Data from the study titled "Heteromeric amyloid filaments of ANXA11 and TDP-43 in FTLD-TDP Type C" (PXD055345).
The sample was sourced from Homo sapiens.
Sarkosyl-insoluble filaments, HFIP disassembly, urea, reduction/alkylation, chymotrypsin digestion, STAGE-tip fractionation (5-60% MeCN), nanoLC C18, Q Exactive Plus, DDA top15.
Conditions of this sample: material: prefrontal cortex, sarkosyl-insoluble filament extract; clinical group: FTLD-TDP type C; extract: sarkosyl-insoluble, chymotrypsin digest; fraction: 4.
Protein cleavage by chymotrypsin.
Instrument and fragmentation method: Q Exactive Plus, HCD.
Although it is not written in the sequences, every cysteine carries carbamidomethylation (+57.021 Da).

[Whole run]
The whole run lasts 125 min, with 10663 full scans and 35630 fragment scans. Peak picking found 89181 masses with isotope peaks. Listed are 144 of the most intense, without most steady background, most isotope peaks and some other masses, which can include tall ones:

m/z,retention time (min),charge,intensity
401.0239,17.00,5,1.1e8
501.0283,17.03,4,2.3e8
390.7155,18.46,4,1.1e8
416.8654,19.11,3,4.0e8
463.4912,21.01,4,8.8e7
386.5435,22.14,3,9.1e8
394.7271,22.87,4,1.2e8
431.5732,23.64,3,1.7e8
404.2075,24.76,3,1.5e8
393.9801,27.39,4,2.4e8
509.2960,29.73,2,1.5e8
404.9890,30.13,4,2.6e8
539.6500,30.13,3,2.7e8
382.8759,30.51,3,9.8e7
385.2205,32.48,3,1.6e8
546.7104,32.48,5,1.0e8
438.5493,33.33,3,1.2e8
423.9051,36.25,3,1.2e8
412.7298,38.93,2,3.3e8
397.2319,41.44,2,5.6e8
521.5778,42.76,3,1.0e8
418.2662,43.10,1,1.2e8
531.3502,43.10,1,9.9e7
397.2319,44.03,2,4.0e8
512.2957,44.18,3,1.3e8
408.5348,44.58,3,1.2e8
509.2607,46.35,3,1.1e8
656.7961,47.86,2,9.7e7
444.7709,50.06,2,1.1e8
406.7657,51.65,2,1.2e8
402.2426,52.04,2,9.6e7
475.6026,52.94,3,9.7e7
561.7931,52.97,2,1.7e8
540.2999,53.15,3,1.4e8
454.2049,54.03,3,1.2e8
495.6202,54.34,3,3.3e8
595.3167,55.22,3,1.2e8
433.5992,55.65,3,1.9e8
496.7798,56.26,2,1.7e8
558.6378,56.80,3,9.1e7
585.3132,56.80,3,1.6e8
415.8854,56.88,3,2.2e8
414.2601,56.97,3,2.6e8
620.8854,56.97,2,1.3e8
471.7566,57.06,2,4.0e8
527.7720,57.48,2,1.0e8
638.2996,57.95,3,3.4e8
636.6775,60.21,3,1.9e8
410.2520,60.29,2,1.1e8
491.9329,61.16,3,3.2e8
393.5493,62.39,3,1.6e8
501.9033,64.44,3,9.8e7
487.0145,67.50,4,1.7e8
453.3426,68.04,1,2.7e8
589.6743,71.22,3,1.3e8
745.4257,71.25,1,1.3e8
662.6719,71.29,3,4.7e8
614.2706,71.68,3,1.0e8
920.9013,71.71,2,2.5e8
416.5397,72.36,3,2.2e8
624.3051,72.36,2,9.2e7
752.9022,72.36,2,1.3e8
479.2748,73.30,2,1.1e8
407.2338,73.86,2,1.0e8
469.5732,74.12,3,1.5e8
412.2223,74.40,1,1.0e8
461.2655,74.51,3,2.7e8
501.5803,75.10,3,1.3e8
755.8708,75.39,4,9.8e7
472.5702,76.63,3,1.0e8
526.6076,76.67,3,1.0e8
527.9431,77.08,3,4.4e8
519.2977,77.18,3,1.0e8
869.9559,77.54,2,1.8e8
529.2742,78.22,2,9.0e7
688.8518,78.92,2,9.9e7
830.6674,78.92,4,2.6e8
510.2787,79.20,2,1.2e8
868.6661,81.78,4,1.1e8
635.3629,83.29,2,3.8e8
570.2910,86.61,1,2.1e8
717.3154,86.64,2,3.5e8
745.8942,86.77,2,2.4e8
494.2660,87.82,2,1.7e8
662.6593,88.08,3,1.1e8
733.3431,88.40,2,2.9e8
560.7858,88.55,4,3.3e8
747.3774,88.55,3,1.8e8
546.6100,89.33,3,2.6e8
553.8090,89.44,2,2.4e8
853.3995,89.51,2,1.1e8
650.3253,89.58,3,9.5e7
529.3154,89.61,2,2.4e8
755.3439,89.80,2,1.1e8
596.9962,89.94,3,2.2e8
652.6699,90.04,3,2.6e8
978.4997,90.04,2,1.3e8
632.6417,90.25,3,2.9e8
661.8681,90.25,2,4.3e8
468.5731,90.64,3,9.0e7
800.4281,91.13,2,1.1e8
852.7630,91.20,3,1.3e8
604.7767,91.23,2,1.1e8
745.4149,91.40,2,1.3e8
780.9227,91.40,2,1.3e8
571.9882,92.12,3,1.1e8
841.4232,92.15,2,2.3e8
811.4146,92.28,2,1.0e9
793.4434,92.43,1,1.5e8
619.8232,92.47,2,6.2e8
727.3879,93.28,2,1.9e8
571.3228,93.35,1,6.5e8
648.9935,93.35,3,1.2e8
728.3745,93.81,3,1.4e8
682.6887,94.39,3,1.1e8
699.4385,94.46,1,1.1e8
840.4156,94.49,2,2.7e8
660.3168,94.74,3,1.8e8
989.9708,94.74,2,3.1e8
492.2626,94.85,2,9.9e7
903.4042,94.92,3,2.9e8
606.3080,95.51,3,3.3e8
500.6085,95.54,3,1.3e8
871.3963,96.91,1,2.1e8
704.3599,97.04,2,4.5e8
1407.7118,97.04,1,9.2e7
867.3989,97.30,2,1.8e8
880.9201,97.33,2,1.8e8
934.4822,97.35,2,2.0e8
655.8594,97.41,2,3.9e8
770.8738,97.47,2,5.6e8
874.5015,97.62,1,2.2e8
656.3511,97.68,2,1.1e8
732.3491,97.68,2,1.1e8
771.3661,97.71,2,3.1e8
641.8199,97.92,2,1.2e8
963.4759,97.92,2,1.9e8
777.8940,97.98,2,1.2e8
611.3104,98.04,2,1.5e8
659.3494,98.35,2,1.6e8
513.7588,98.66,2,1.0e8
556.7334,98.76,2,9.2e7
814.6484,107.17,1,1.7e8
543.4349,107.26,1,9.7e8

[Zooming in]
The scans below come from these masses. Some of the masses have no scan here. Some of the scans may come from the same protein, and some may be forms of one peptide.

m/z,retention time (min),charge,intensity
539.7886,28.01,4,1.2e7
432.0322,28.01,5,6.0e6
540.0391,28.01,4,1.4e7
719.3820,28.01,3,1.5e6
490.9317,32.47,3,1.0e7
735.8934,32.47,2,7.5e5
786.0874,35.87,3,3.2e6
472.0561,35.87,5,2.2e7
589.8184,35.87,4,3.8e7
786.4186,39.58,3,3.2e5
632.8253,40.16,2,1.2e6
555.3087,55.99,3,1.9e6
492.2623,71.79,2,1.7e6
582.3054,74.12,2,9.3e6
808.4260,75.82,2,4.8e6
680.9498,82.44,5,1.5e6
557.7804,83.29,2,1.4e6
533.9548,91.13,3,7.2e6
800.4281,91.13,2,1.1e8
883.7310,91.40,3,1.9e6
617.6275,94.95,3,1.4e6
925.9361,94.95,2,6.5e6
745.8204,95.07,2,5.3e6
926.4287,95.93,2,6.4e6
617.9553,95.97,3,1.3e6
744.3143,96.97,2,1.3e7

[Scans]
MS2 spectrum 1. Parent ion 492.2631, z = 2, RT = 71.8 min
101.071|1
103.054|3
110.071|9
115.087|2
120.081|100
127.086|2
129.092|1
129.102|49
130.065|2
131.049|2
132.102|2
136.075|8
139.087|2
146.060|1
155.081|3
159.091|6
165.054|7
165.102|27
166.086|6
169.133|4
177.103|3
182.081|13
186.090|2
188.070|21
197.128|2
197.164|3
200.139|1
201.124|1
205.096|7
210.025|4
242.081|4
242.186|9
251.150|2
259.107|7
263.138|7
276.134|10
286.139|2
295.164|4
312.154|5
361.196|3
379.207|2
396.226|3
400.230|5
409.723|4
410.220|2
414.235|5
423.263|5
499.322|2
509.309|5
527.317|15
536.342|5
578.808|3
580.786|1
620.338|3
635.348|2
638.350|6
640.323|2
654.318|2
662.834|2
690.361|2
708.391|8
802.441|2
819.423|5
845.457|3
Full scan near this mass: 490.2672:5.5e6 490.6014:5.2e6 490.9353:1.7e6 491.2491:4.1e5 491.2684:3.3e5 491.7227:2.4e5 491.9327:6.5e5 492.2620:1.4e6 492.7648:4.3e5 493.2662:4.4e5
Candidate sequences: {"FQGDLKLY": 0.99}
Protein: [Pyruvate dehydrogenase (acetyl-transferring)] kinase isozyme 3, mitochondrial (PDK3, Q15120) (or a close relative)
Ions assigned: 101.071 [imm(Q)], 120.081 [imm(F)], 136.075 [imm(Y)], 182.081 [y1], 259.107 [b2-NH3], 276.134 [b2], 286.139 [int GDL], 295.164 [y2], 409.723 [y7-H2O^2+], 410.220 [y7-NH3^2+], 414.235 [int GDLK], 423.263 [y3], 536.342 [y4], 708.391 [y6], 802.441 [b7], 819.423 [y7-NH3]

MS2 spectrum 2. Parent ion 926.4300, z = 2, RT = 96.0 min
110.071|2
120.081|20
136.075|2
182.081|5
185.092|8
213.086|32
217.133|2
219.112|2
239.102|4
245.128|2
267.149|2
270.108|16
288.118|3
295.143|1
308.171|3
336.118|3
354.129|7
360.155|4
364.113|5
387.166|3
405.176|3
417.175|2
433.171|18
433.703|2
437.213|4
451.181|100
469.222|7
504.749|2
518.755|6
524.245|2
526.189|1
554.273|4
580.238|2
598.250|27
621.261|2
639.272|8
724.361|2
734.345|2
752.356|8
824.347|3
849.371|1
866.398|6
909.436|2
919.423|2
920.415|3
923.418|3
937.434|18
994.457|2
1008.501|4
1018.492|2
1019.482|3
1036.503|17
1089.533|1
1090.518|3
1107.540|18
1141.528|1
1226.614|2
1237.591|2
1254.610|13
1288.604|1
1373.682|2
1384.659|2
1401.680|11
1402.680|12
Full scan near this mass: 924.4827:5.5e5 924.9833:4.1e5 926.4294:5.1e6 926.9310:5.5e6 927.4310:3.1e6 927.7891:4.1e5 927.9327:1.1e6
Candidate sequences: {"IGHESDINAVAFFPN[Deamidated]GY": 0.99}
Protein: Guanine nucleotide-binding protein G(I)/G(S)/G(T) subunit beta-2 (GNB2, P62879)
Ions assigned: 110.071 [imm(H)], 120.081 [imm(F)], 136.075 [imm(Y)], 182.081 [y1], 185.092 [int PN[Deamidated]-CO], 213.086 [int PN[Deamidated]], 217.133 [int FP-CO], 219.112 [int AF], 239.102 [y2], 245.128 [int FP], 267.149 [int FF-CO], 270.108 [int PN[Deamidated]G], 295.143 [int FF], 308.171 [b3], 336.118 [y3-H2O], 354.129 [y3], 360.155 [int FPN[Deamidated]], 417.175 [int FPN[Deamidated]G], 433.171 [y4-H2O], 433.703 [b8^2+], 437.213 [b4], 451.181 [y4], 469.222 [b9^2+], 518.755 [b10^2+], 524.245 [b5], 554.273 [b11^2+], 598.250 [y5], 621.261 [b6-H2O], 639.272 [b6], 724.361 [a7], 734.345 [b7-H2O], 752.356 [b7], 849.371 [b8-NH3], 866.398 [b8], 909.436 [a9], 919.423 [b9-H2O], 920.415 [b9-NH3], 937.434 [b9], 1018.492 [b10-H2O], 1019.482 [b10-NH3], 1036.503 [b10], 1089.533 [b11-H2O], 1090.518 [b11-NH3], 1107.540 [b11], 1226.614 [a12], 1237.591 [b12-NH3], 1254.610 [b12], 1373.682 [a13], 1384.659 [b13-NH3], 1401.680 [b13], 1402.680 [b13 M+1]

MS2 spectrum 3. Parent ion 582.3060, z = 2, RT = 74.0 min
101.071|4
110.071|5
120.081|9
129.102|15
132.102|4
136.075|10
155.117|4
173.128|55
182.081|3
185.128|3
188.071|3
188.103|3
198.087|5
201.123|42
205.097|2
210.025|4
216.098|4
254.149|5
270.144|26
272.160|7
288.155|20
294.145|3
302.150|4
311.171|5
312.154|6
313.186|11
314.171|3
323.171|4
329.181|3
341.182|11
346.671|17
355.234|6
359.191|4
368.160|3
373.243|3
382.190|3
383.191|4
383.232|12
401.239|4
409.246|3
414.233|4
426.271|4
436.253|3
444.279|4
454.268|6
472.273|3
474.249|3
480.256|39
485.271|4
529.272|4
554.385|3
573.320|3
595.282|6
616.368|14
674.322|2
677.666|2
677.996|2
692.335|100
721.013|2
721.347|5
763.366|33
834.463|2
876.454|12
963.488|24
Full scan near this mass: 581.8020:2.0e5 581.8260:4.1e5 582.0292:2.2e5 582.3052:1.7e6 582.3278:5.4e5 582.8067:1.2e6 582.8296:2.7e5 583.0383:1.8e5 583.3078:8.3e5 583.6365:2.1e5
Candidate sequences: {"SLSLAPDGRTF": 0.99}
Protein: Guanine nucleotide-binding protein G(I)/G(S)/G(T) subunit beta-2 (GNB2, P62879)
Ions assigned: 120.081 [imm(F)], 173.128 [a2], 185.128 [int LA], 201.123 [b2], 254.149 [int SLA-H2O], 270.144 [b3-H2O], 272.160 [int SLA], 288.155 [b3], 346.671 [y6^2+], 373.243 [a4], 382.190 [y7^2+], 383.232 [b4-H2O], 401.239 [b4], 444.279 [a5], 454.268 [b5-H2O], 472.273 [b5], 480.256 [y4], 595.282 [y5], 674.322 [y6-H2O], 692.335 [y6], 763.366 [y7], 876.454 [y8], 963.488 [y9]

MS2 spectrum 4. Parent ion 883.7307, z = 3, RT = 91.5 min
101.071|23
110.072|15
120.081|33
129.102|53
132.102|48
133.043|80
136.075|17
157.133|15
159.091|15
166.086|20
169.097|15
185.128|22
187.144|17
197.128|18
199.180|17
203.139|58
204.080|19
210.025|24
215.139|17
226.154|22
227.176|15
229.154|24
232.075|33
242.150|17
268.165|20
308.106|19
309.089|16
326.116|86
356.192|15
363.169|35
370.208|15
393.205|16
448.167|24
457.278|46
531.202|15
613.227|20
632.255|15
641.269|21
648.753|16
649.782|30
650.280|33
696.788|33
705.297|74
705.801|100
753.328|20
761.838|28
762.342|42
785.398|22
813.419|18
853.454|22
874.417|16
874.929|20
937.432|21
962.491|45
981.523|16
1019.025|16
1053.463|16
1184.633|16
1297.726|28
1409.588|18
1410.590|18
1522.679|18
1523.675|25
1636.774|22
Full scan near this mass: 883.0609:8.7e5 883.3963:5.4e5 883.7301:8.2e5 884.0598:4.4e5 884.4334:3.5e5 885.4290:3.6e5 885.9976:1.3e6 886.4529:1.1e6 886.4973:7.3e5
Candidate sequences: {"LSCCRFLDDNQIITSSGDTTCAL via the M+2 peak": 0.90}
Protein: Guanine nucleotide-binding protein G(I)/G(S)/G(T) subunit beta-2 (GNB2, P62879)
Ions assigned: 101.071 [imm(Q)], 120.081 [imm(F)], 132.102 [y1], 133.043 [imm(C(cam))], 185.128 [y2-H2O], 203.139 [y2], 356.192 [int NQI], 363.169 [y3], 641.269 [b10^2+], 696.788 [b11-NH3^2+], 705.297 [b11^2+], 705.801 [b11^2+ M+1], 753.328 [b12-NH3^2+], 761.838 [b12^2+], 762.342 [b12^2+ M+1], 937.432 [b7], 1409.588 [b11], 1410.590 [b11 M+1], 1522.679 [b12], 1523.675 [b12 M+1]

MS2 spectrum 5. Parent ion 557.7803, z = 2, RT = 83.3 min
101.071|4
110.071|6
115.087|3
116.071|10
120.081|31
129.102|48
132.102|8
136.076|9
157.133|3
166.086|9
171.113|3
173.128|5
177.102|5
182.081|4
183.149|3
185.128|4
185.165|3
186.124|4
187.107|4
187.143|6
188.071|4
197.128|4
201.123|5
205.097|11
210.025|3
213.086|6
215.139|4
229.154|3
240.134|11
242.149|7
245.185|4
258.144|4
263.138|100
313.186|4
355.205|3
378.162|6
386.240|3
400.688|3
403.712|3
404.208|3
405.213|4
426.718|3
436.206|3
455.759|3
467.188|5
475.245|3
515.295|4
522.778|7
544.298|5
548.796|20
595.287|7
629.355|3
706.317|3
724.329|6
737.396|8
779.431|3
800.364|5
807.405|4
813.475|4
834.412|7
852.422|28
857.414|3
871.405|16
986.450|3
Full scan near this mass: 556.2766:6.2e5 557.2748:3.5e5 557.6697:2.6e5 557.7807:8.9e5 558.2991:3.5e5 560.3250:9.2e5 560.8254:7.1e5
Candidate sequences: {"KEKFGFDPF": 0.99}
Protein: [Pyruvate dehydrogenase (acetyl-transferring)] kinase isozyme 3, mitochondrial (PDK3, Q15120)
Ions assigned: 120.081 [imm(F)], 166.086 [y1], 177.102 [int FG-CO], 205.097 [int FG], 213.086 [int DP], 240.134 [b2-H2O], 258.144 [b2], 263.138 [y2], 378.162 [y3], 386.240 [b3], 405.213 [int EKF], 426.718 [b7^2+], 467.188 [int FGFD], 475.245 [b8^2+], 515.295 [b4-H2O], 737.396 [b6], 834.412 [b7-H2O], 852.422 [b7], 857.414 [y7], 986.450 [y8]

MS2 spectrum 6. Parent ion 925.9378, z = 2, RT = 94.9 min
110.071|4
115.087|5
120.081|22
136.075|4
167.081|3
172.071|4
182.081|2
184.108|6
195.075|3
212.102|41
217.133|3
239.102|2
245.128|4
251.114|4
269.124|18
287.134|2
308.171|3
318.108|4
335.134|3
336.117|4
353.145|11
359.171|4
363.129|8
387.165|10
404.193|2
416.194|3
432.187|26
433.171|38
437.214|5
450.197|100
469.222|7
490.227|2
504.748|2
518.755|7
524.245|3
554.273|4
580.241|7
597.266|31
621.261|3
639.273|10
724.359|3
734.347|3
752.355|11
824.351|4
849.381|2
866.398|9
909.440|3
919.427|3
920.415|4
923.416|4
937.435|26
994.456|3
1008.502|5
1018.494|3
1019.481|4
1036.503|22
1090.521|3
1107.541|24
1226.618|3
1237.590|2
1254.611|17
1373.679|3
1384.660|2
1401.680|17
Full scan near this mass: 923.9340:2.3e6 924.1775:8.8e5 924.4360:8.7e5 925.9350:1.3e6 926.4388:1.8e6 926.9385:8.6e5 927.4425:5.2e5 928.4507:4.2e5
Against scan 2, this peptide measures about 0.98 Da lighter. Recurring here: scan 2's b10, b10^2+, b11, b11^2+, b12, b13, y1 and y2. Moved by the same mass: scan 2's y3 to 353.145, y4 to 450.197, y5 to 597.266.
Candidate sequences: {"IGHESDINAVAFFPNGY": 0.99}
Protein: Guanine nucleotide-binding protein G(I)/G(S)/G(T) subunit beta-2 (GNB2, P62879)
Ions assigned: 110.071 [imm(H)], 120.081 [imm(F)], 136.075 [imm(Y)], 172.071 [int NG], 182.081 [y1], 184.108 [int PN-CO], 212.102 [int PN], 217.133 [int FP-CO], 239.102 [y2], 245.128 [int FP], 269.124 [int PNG], 308.171 [b3], 335.134 [y3-H2O], 336.117 [y3-NH3], 353.145 [y3], 359.171 [int FPN], 416.194 [int FPNG], 432.187 [y4-H2O], 433.171 [y4-NH3], 437.214 [b4], 450.197 [y4], 469.222 [b9^2+], 518.755 [b10^2+], 524.245 [b5], 554.273 [b11^2+], 580.241 [y5-NH3], 597.266 [y5], 621.261 [b6-H2O], 639.273 [b6], 724.359 [a7], 734.347 [b7-H2O], 752.355 [b7], 866.398 [b8], 909.440 [a9], 919.427 [b9-H2O], 920.415 [b9-NH3], 937.435 [b9], 1008.502 [a10], 1018.494 [b10-H2O], 1019.481 [b10-NH3], 1036.503 [b10], 1090.521 [b11-NH3], 1107.541 [b11], 1226.618 [a12], 1237.590 [b12-NH3], 1254.611 [b12], 1373.679 [a13], 1384.660 [b13-NH3], 1401.680 [b13]

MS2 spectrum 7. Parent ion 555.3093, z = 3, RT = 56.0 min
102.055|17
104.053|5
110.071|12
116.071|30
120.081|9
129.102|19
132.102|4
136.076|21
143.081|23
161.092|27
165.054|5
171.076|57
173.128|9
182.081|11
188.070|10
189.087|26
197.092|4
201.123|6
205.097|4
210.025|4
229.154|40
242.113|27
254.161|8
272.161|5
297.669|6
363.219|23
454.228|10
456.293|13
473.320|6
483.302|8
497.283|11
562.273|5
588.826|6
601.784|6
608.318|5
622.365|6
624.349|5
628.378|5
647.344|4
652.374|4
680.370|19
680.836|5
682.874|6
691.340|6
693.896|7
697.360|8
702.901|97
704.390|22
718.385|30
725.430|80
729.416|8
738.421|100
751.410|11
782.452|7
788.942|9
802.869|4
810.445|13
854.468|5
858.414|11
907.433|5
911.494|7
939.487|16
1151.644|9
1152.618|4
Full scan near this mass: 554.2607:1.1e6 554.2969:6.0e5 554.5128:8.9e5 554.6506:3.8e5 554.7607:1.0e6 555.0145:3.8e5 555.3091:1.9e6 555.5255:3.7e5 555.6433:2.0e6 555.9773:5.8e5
Candidate sequences: {"STAPRPSLEPTRAAPL": 0.99}
Protein: [Pyruvate dehydrogenase (acetyl-transferring)] kinase isozyme 3, mitochondrial (PDK3, Q15120)
Ions assigned: 102.055 [imm(E)], 132.102 [y1], 143.081 [int AA], 161.092 [a2], 171.076 [b2-H2O], 173.128 [int SL-CO], 189.087 [b2], 201.123 [int SL], 229.154 [y2], 242.113 [b3-H2O], 254.161 [int PR], 363.219 [y7^2+], 497.283 [int PTRAA], 628.378 [y6], 647.344 [b12^2+], 680.370 [int PRPSLE], 682.874 [b13^2+], 693.896 [y13-H2O^2+], 697.360 [b7], 702.901 [y13^2+], 718.385 [b14^2+], 725.430 [y7], 729.416 [y14-H2O^2+], 738.421 [y14^2+], 782.452 [a8], 788.942 [y15^2+], 810.445 [b8], 854.468 [y8], 911.494 [a9], 939.487 [b9], 1151.644 [y11]

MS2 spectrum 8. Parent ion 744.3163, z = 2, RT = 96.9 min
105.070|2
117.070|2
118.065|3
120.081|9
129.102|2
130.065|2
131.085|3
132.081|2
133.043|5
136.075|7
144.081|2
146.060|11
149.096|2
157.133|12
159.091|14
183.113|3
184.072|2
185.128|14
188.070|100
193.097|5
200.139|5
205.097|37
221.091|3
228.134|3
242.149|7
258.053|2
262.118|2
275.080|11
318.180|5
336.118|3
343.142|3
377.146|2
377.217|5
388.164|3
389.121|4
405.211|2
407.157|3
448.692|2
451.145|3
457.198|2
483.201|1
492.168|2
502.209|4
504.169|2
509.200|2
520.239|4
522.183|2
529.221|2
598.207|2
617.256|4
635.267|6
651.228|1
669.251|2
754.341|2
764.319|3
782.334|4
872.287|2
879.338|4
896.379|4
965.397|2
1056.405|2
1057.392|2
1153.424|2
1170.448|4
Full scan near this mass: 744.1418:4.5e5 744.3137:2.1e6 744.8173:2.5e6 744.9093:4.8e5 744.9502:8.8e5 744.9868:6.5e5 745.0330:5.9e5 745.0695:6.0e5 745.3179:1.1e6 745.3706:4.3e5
Candidate sequences: {"LAGYDDFNCNIW": 0.99}
Protein: Guanine nucleotide-binding protein G(I)/G(S)/G(T) subunit beta-2 (GNB2, P62879)
Ions assigned: 120.081 [imm(F)], 133.043 [imm(C(cam))], 136.075 [imm(Y)], 157.133 [a2], 159.091 [imm(W)], 185.128 [b2], 205.097 [y1], 242.149 [b3], 318.180 [y2], 336.118 [int GYD], 377.146 [int DFN], 377.217 [a4], 388.164 [int CNI], 389.121 [int NCN], 405.211 [b4], 407.157 [int AGYD], 451.145 [int GYDD], 492.168 [int DDFN], 502.209 [int NCNI], 520.239 [b5], 617.256 [b6-H2O], 635.267 [b6], 754.341 [a7], 764.319 [b7-H2O], 782.334 [b7], 896.379 [b8], 1056.405 [b9], 1153.424 [b10-NH3], 1170.448 [b10]

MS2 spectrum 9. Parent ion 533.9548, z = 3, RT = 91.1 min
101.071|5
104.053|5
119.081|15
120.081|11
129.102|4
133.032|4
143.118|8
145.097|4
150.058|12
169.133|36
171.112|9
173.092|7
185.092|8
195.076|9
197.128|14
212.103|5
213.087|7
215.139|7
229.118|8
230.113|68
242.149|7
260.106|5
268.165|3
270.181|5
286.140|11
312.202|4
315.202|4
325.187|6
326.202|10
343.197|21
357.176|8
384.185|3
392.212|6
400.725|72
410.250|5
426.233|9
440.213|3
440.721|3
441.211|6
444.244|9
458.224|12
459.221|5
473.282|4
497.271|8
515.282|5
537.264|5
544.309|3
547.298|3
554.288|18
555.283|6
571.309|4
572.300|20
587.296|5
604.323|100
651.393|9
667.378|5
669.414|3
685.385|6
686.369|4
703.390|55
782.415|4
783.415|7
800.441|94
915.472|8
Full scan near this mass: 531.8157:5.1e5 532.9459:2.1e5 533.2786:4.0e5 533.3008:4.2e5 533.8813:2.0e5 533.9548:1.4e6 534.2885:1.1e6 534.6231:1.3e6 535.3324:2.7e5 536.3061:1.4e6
Candidate sequences: {"TQITAGLDPVGRIQM": 0.99}
Protein: Guanine nucleotide-binding protein G(I)/G(S)/G(T) subunit beta-2 (GNB2, P62879)
Ions assigned: 101.071 [imm(Q)], 104.053 [imm(M)], 143.118 [int GL-CO], 145.097 [int TA-CO], 150.058 [y1], 169.133 [int PV-CO], 171.112 [int GL], 173.092 [int TA], 197.128 [int PV], 212.103 [b2-H2O], 213.087 [b2-NH3], 215.139 [int IT], 229.118 [int LD], 230.113 [b2], 242.149 [int QI], 260.106 [y2-H2O], 286.140 [int GLD], 315.202 [a3], 325.187 [b3-H2O], 343.197 [b3], 357.176 [int AGLD], 392.212 [y7-NH3^2+], 400.725 [y7^2+], 410.250 [int PVGR], 426.233 [b4-H2O], 444.244 [b4], 497.271 [b5-H2O], 515.282 [b5], 544.309 [a6], 547.298 [y4], 554.288 [b6-H2O], 572.300 [b6], 587.296 [y5-NH3], 604.323 [y5], 651.393 [int PVGRIQ], 667.378 [b7-H2O], 685.385 [b7], 686.369 [y6-NH3], 703.390 [y6], 783.415 [y7-NH3], 800.441 [y7], 915.472 [y8]

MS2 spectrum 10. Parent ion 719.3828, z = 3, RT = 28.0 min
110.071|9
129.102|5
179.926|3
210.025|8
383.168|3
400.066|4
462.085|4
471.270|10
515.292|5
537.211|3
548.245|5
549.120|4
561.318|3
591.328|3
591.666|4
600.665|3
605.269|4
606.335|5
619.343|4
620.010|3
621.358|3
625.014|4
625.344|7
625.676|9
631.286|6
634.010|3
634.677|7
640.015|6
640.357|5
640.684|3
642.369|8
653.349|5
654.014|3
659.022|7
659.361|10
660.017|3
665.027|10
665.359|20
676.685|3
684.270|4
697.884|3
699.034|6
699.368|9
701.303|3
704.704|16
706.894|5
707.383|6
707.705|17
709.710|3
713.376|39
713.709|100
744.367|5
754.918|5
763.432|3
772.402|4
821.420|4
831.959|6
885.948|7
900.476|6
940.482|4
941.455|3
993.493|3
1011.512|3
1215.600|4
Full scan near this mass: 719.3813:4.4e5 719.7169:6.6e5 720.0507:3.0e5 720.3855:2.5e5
Candidate sequences: {"KTREGNVRVSRELPGHTGY": 0.90}
Protein: Guanine nucleotide-binding protein G(I)/G(S)/G(T) subunit beta-2 (GNB2, P62879) (or a close relative)
Ions assigned: 110.071 [imm(H)], 471.270 [b8^2+], 515.292 [b4], 631.286 [y6], 642.369 [b11^2+], 676.685 [y18^3+], 697.884 [b12-H2O^2+], 706.894 [b12^2+], 713.376 [prec-H2O^3+], 713.709 [prec-NH3^3+], 744.367 [y7], 754.918 [b13-NH3^2+], 763.432 [b13^2+], 821.420 [y15^2+], 831.959 [b15-NH3^2+], 885.948 [y16^2+], 900.476 [b16-NH3^2+], 1011.512 [y9-H2O], 1215.600 [y11]

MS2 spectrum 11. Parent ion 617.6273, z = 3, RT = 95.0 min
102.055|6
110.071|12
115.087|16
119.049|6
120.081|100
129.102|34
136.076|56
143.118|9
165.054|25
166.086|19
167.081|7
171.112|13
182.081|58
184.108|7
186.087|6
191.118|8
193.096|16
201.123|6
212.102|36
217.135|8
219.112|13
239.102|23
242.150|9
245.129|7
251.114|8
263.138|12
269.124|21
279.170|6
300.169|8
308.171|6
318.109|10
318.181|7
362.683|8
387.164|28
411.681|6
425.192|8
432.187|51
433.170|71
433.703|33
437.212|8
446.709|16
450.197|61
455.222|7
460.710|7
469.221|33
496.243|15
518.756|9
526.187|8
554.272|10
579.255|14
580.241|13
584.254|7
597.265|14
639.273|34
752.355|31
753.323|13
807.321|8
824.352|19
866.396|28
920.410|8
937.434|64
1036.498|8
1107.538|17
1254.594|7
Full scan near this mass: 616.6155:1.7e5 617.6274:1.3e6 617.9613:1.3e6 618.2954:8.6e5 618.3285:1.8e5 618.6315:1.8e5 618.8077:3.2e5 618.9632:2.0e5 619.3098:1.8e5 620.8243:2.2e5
The same neutral mass as scan 6, in a different charge state and at about the same time. Shared peaks include that scan's b10, b10^2+, b11, b11^2+, y1, y2, y4 and y5.
Candidate sequences: {"IGHESDINAVAFFPNGY": 0.99}
Protein: Guanine nucleotide-binding protein G(I)/G(S)/G(T) subunit beta-2 (GNB2, P62879)
Ions assigned: 102.055 [imm(E)], 110.071 [imm(H)], 120.081 [imm(F)], 136.076 [imm(Y)], 143.118 [a2], 171.112 [b2], 182.081 [y1], 184.108 [int PN-CO], 186.087 [int NA], 212.102 [int PN], 217.135 [int FP-CO], 219.112 [b4^2+], 239.102 [y2], 242.150 [int AVA], 245.129 [int FP], 269.124 [int PNG], 308.171 [b3], 318.181 [int VAF], 425.192 [b8-NH3^2+], 432.187 [y4-H2O], 433.170 [y4-NH3], 433.703 [b8^2+], 437.212 [b4], 450.197 [y4], 460.710 [b9-NH3^2+], 469.221 [b9^2+], 518.756 [b10^2+], 554.272 [b11^2+], 580.241 [y5-NH3], 597.265 [y5], 639.273 [b6], 752.355 [b7], 866.396 [b8], 920.410 [b9-NH3], 937.434 [b9], 1036.498 [b10], 1107.538 [b11]

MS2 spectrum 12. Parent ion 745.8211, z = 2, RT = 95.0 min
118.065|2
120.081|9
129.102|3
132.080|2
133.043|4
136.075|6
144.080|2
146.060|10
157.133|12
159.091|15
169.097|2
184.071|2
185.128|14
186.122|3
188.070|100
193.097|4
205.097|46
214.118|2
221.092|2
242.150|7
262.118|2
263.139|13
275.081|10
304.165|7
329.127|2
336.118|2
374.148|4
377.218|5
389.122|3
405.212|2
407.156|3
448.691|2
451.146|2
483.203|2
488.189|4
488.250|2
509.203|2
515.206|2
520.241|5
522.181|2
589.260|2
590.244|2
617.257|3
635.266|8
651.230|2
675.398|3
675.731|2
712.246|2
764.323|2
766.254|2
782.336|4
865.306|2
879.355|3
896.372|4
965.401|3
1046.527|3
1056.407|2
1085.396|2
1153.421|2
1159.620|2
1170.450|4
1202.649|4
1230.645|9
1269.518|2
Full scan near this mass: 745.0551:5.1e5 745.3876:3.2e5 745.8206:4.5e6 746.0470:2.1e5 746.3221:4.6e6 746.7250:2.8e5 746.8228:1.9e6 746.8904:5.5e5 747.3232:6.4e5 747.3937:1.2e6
Candidate sequences: {"LAGYDDFNCNIW via the M+3 peak": 0.99}
Protein: Guanine nucleotide-binding protein G(I)/G(S)/G(T) subunit beta-2 (GNB2, P62879)
Ions assigned: 120.081 [imm(F)], 133.043 [imm(C(cam))], 136.075 [imm(Y)], 157.133 [a2], 159.091 [imm(W)], 185.128 [b2], 205.097 [y1], 242.150 [b3], 336.118 [int GYD], 377.218 [a4], 389.122 [int NCN], 405.212 [b4], 407.156 [int AGYD], 451.146 [int GYDD], 520.241 [b5], 617.257 [b6-H2O], 635.266 [b6], 764.323 [b7-H2O], 782.336 [b7], 879.355 [b8-NH3], 896.372 [b8], 1056.407 [b9], 1153.421 [b10-NH3], 1170.450 [b10]

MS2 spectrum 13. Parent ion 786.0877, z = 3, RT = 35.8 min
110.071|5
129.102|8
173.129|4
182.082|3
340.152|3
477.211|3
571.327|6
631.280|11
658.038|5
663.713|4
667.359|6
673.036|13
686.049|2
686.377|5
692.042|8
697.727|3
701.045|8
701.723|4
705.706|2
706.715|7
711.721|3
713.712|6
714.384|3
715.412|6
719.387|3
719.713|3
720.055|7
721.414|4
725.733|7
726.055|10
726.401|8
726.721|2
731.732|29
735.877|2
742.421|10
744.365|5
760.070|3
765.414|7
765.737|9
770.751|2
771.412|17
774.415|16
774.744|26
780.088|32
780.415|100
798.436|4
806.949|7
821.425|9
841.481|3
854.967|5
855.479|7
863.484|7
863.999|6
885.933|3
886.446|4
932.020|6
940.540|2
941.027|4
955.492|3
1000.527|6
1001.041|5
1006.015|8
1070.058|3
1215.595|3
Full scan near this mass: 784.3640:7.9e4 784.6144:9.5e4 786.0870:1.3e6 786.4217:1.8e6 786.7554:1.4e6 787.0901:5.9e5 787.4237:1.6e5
Against scan 10, this peptide measures about 200.11 Da heavier. Shared peaks include scan 10's y6, y7, y11, y15^2+ and y16^2+. Shifted by that mass, divided by the ion's charge: scan 10's b4 to 715.412 (b6 here), b8^2+ to 571.327 (b10^2+ here), b11^2+ to 742.421 (b13^2+ here), b12^2+ to 806.949 (b14^2+ here), b13^2+ to 863.484 (b15^2+ here).
Candidate sequences: {"SLKTREGNVRVSRELPGHTGY": 0.90}
Protein: Guanine nucleotide-binding protein G(I)/G(S)/G(T) subunit beta-2 (GNB2, P62879)
Ions assigned: 110.071 [imm(H)], 173.129 [a2], 182.082 [y1], 340.152 [y3], 477.211 [y4], 571.327 [b10^2+], 631.280 [y6], 715.412 [b6], 719.387 [y19^3+], 742.421 [b13^2+], 744.365 [y7], 780.088 [prec-H2O^3+], 780.415 [prec-NH3^3+], 798.436 [b14-NH3^2+], 806.949 [b14^2+], 821.425 [y15^2+], 854.967 [b15-NH3^2+], 863.484 [b15^2+], 885.933 [y16^2+], 932.020 [b17-NH3^2+], 940.540 [b17^2+], 955.492 [y17-NH3^2+], 1000.527 [b18-NH3^2+], 1006.015 [y18-NH3^2+], 1070.058 [y19-NH3^2+], 1215.595 [y11]

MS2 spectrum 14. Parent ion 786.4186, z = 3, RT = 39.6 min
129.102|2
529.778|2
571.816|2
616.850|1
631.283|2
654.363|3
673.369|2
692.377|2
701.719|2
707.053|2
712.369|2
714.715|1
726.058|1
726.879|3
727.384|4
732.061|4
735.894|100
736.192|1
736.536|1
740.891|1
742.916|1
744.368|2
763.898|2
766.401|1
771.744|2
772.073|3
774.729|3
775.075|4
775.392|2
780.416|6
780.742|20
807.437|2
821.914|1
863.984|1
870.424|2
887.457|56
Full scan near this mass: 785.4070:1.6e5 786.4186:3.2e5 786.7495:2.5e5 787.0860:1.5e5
Against scan 13, the neutral mass is about 0.99 Da heavier. Recurring here: scan 13's y6 and y7. Moved by the same mass, divided by the ion's charge: scan 13's b10^2+ to 571.816, b13^2+ to 742.916, b14^2+ to 807.437, b15^2+ to 863.984, y15^2+ to 821.914.
Candidate sequences: {"SLKTREGN[Deamidated]VRVSRELPGHTGY": 0.90}
Protein: Guanine nucleotide-binding protein G(I)/G(S)/G(T) subunit beta-2 (GNB2, P62879)
Ions assigned: 571.816 [b10^2+], 631.283 [y6], 727.384 [y13-NH3^2+], 735.894 [y13^2+], 742.916 [b13^2+], 744.368 [y7], 780.416 [prec-H2O^3+], 780.742 [prec-NH3^3+], 807.437 [b14^2+], 821.914 [y15^2+], 863.984 [b15^2+], 870.424 [b8-NH3], 887.457 [b8]

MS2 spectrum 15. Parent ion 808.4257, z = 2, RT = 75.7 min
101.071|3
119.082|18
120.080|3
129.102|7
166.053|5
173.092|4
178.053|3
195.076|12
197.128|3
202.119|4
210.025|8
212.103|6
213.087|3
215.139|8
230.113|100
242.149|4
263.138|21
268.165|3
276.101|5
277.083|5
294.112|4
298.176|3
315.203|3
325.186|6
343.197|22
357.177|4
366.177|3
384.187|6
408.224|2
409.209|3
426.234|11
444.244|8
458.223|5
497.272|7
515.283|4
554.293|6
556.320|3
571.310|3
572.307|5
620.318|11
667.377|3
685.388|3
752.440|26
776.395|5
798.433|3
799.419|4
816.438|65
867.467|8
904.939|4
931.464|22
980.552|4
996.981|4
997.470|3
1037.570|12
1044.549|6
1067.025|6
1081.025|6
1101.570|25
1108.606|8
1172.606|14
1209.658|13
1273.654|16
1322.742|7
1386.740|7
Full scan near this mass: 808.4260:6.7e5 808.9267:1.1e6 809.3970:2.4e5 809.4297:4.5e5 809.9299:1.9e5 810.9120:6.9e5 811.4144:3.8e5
Relative to scan 9, the neutral mass is about 15.99 Da heavier. Recurring here: scan 9's b2, b3, b4, b5, b6 and b7. Shifted by that mass: scan 9's y1 to 166.053, y5 to 620.318, y7 to 816.438, y8 to 931.464.
Candidate sequences: {"TQITAGLDPVGRIQM[Oxidation]": 0.99}
Protein: Guanine nucleotide-binding protein G(I)/G(S)/G(T) subunit beta-2 (GNB2, P62879)
Ions assigned: 101.071 [imm(Q)], 166.053 [y1], 173.092 [int TA], 197.128 [int PV], 202.119 [a2], 212.103 [b2-H2O], 213.087 [b2-NH3], 215.139 [int IT], 230.113 [b2], 242.149 [int QI], 276.101 [y2-H2O], 277.083 [y2-NH3], 294.112 [y2], 315.203 [a3], 325.186 [b3-H2O], 343.197 [b3], 357.177 [int AGLD], 426.234 [b4-H2O], 444.244 [b4], 497.272 [b5-H2O], 515.283 [b5], 554.293 [b6-H2O], 556.320 [y5-CH4SO], 572.307 [b6], 620.318 [y5], 667.377 [b7-H2O], 685.388 [b7], 752.440 [y7-CH4SO], 799.419 [prec-H2O^2+], 816.438 [y7], 867.467 [y8-CH4SO], 931.464 [y8], 980.552 [y9-CH4SO], 1037.570 [y10-CH4SO], 1044.549 [y9], 1101.570 [y10], 1108.606 [y11-CH4SO], 1172.606 [y11], 1209.658 [b12], 1273.654 [y12], 1322.742 [b13], 1386.740 [y13]

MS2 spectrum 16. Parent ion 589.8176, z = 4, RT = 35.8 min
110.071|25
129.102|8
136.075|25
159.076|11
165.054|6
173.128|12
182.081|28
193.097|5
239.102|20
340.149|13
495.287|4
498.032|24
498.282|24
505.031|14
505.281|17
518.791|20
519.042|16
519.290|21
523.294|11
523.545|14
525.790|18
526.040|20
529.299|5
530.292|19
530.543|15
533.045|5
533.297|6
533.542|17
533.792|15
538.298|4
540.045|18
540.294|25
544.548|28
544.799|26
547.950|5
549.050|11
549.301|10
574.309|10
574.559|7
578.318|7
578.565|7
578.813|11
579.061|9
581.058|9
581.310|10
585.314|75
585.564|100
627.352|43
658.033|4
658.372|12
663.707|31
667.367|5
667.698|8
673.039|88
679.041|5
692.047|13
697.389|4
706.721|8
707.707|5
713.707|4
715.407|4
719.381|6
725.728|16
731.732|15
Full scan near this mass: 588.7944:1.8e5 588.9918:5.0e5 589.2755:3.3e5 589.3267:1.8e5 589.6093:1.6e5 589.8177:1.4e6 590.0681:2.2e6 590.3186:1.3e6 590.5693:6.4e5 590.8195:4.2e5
The same neutral mass as scan 13, in a different charge state and at about the same time. Recurring here: that scan's b6, y1, y3 and y19^3+.
Candidate sequences: {"SLKTREGNVRVSRELPGHTGY": 0.90}
Protein: Guanine nucleotide-binding protein G(I)/G(S)/G(T) subunit beta-2 (GNB2, P62879)
Ions assigned: 110.071 [imm(H)], 136.075 [imm(Y)], 159.076 [int TG], 173.128 [a2], 182.081 [y1], 239.102 [y2], 340.149 [y3], 495.287 [b13^3+], 538.298 [b14^3+], 547.950 [y15^3+], 585.314 [prec-H2O^4+], 585.564 [prec-NH3^4+], 627.352 [b17^3+], 673.039 [b18^3+], 706.721 [b19^3+], 715.407 [b6], 719.381 [y19^3+], 725.728 [b20^3+]

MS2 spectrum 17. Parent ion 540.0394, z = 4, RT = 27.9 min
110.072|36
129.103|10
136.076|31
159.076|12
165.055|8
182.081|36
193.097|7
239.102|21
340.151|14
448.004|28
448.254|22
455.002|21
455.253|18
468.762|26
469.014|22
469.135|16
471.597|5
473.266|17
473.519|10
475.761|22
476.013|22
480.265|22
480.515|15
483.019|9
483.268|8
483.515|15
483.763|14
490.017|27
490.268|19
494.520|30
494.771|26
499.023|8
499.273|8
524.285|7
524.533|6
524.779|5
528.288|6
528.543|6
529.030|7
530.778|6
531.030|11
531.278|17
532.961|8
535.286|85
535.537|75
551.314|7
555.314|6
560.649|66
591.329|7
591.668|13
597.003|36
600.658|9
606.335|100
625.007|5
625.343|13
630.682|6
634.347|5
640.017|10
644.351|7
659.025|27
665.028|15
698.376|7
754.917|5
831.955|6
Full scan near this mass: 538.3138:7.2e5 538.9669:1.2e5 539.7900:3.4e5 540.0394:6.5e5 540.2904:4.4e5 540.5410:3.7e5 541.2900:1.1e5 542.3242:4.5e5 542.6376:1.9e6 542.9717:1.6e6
Candidate sequences: {"KTREGNVRVSRELPGHTGY via the M+1 peak": 0.75, "another sequence or form": 0.25}
Protein: Guanine nucleotide-binding protein G(I)/G(S)/G(T) subunit beta-2 (GNB2, P62879) (or a close relative), if the peptide is right
Ions assigned: 110.072 [imm(H)], 136.076 [imm(Y)], 159.076 [int TG], 182.081 [y1], 239.102 [y2], 340.151 [y3], 471.597 [b12^3+], 535.286 [prec-H2O^4+], 535.537 [prec-NH3^4+], 555.314 [b10-H2O^2+], 560.649 [b15^3+], 606.335 [b16^3+], 640.017 [b17^3+], 659.025 [b18^3+], 698.376 [b12-NH3^2+], 754.917 [b13-NH3^2+], 831.955 [b15-NH3^2+]

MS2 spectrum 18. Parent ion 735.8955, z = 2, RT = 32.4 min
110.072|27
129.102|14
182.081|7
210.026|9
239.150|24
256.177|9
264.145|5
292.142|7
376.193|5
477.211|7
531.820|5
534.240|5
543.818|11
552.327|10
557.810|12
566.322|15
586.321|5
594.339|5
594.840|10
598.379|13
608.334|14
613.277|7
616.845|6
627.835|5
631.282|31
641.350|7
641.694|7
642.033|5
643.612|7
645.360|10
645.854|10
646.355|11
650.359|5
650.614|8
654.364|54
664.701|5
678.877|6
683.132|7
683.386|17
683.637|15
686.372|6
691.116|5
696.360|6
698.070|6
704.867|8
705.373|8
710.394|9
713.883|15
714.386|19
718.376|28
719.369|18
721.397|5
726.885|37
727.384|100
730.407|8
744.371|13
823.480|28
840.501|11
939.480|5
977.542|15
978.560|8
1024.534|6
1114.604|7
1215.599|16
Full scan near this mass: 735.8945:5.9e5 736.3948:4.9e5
Compared with scan 10, this peptide measures about 685.35 Da lighter. Shared peaks include scan 10's y6, y7 and y11.
Candidate sequences: {"VRVSRELPGHTGY": 0.99}
Protein: Guanine nucleotide-binding protein G(I)/G(S)/G(T) subunit beta-2 (GNB2, P62879) (or a close relative)
Ions assigned: 110.072 [imm(H)], 182.081 [y1], 239.150 [b2-NH3], 256.177 [b2], 292.142 [int PGH], 477.211 [y4], 534.240 [y5], 557.810 [b10-NH3^2+], 566.322 [b10^2+], 598.379 [b5], 608.334 [b11-NH3^2+], 613.277 [y6-H2O], 616.845 [b11^2+], 631.282 [y6], 645.360 [b12^2+], 686.372 [y12^2+], 710.394 [b6-NH3], 726.885 [prec-H2O^2+], 727.384 [prec-NH3^2+], 744.371 [y7], 823.480 [b7-NH3], 840.501 [b7], 977.542 [b9-NH3], 1114.604 [b10-NH3], 1215.599 [y11]

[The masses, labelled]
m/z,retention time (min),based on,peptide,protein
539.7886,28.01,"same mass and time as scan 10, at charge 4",KTREGNVRVSRELPGHTGY,GNB2 (or a close relative)
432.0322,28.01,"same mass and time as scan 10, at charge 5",KTREGNVRVSRELPGHTGY,GNB2 (or a close relative)
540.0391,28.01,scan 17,KTREGNVRVSRELPGHTGY via the M+1 peak (uncertain),"GNB2 (or a close relative), if the peptide is right"
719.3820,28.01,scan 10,KTREGNVRVSRELPGHTGY,GNB2 (or a close relative)
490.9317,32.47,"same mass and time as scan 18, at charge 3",VRVSRELPGHTGY,GNB2 (or a close relative)
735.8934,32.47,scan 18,VRVSRELPGHTGY,GNB2 (or a close relative)
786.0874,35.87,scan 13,SLKTREGNVRVSRELPGHTGY,GNB2
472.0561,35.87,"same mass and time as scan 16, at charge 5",SLKTREGNVRVSRELPGHTGY,GNB2
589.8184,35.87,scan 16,SLKTREGNVRVSRELPGHTGY,GNB2
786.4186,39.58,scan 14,SLKTREGN[Deamidated]VRVSRELPGHTGY,GNB2
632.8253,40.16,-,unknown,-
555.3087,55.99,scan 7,STAPRPSLEPTRAAPL,PDK3
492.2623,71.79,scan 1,FQGDLKLY,PDK3 (or a close relative)
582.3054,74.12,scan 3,SLSLAPDGRTF,GNB2
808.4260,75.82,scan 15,TQITAGLDPVGRIQM[Oxidation],GNB2
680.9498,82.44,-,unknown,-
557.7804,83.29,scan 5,KEKFGFDPF,PDK3
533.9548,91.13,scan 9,TQITAGLDPVGRIQM,GNB2
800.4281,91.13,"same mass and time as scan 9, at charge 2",TQITAGLDPVGRIQM,GNB2
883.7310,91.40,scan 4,LSCCRFLDDNQIITSSGDTTCAL via the M+2 peak,GNB2
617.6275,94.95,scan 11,IGHESDINAVAFFPNGY,GNB2
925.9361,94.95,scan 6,IGHESDINAVAFFPNGY,GNB2
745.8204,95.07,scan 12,LAGYDDFNCNIW via the M+3 peak,GNB2
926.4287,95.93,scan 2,IGHESDINAVAFFPN[Deamidated]GY,GNB2
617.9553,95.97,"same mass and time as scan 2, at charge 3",IGHESDINAVAFFPN[Deamidated]GY,GNB2
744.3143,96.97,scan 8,LAGYDDFNCNIW,GNB2

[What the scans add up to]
- Scans 1, 5 and 7: 3 peptides of [Pyruvate dehydrogenase (acetyl-transferring)] kinase isozyme 3, mitochondrial (PDK3, Q15120). These scans cover residues 134-142, 306-321 and 338-345 of its 406 residues. 1 of the peptides could also come from a close relative.
- Scans 2, 3, 4, 6, 8, 9, 10, 11, 12, 13, 14, 15, 16 and 18: 8 peptides of Guanine nucleotide-binding protein G(I)/G(S)/G(T) subunit beta-2 (GNB2, P62879). These scans cover residues 31-45, 125-168, 189-199, 223-239 and 286-297 of its 340 residues. 2 of the peptides could also come from a close relative. Scan 17 may belong here too.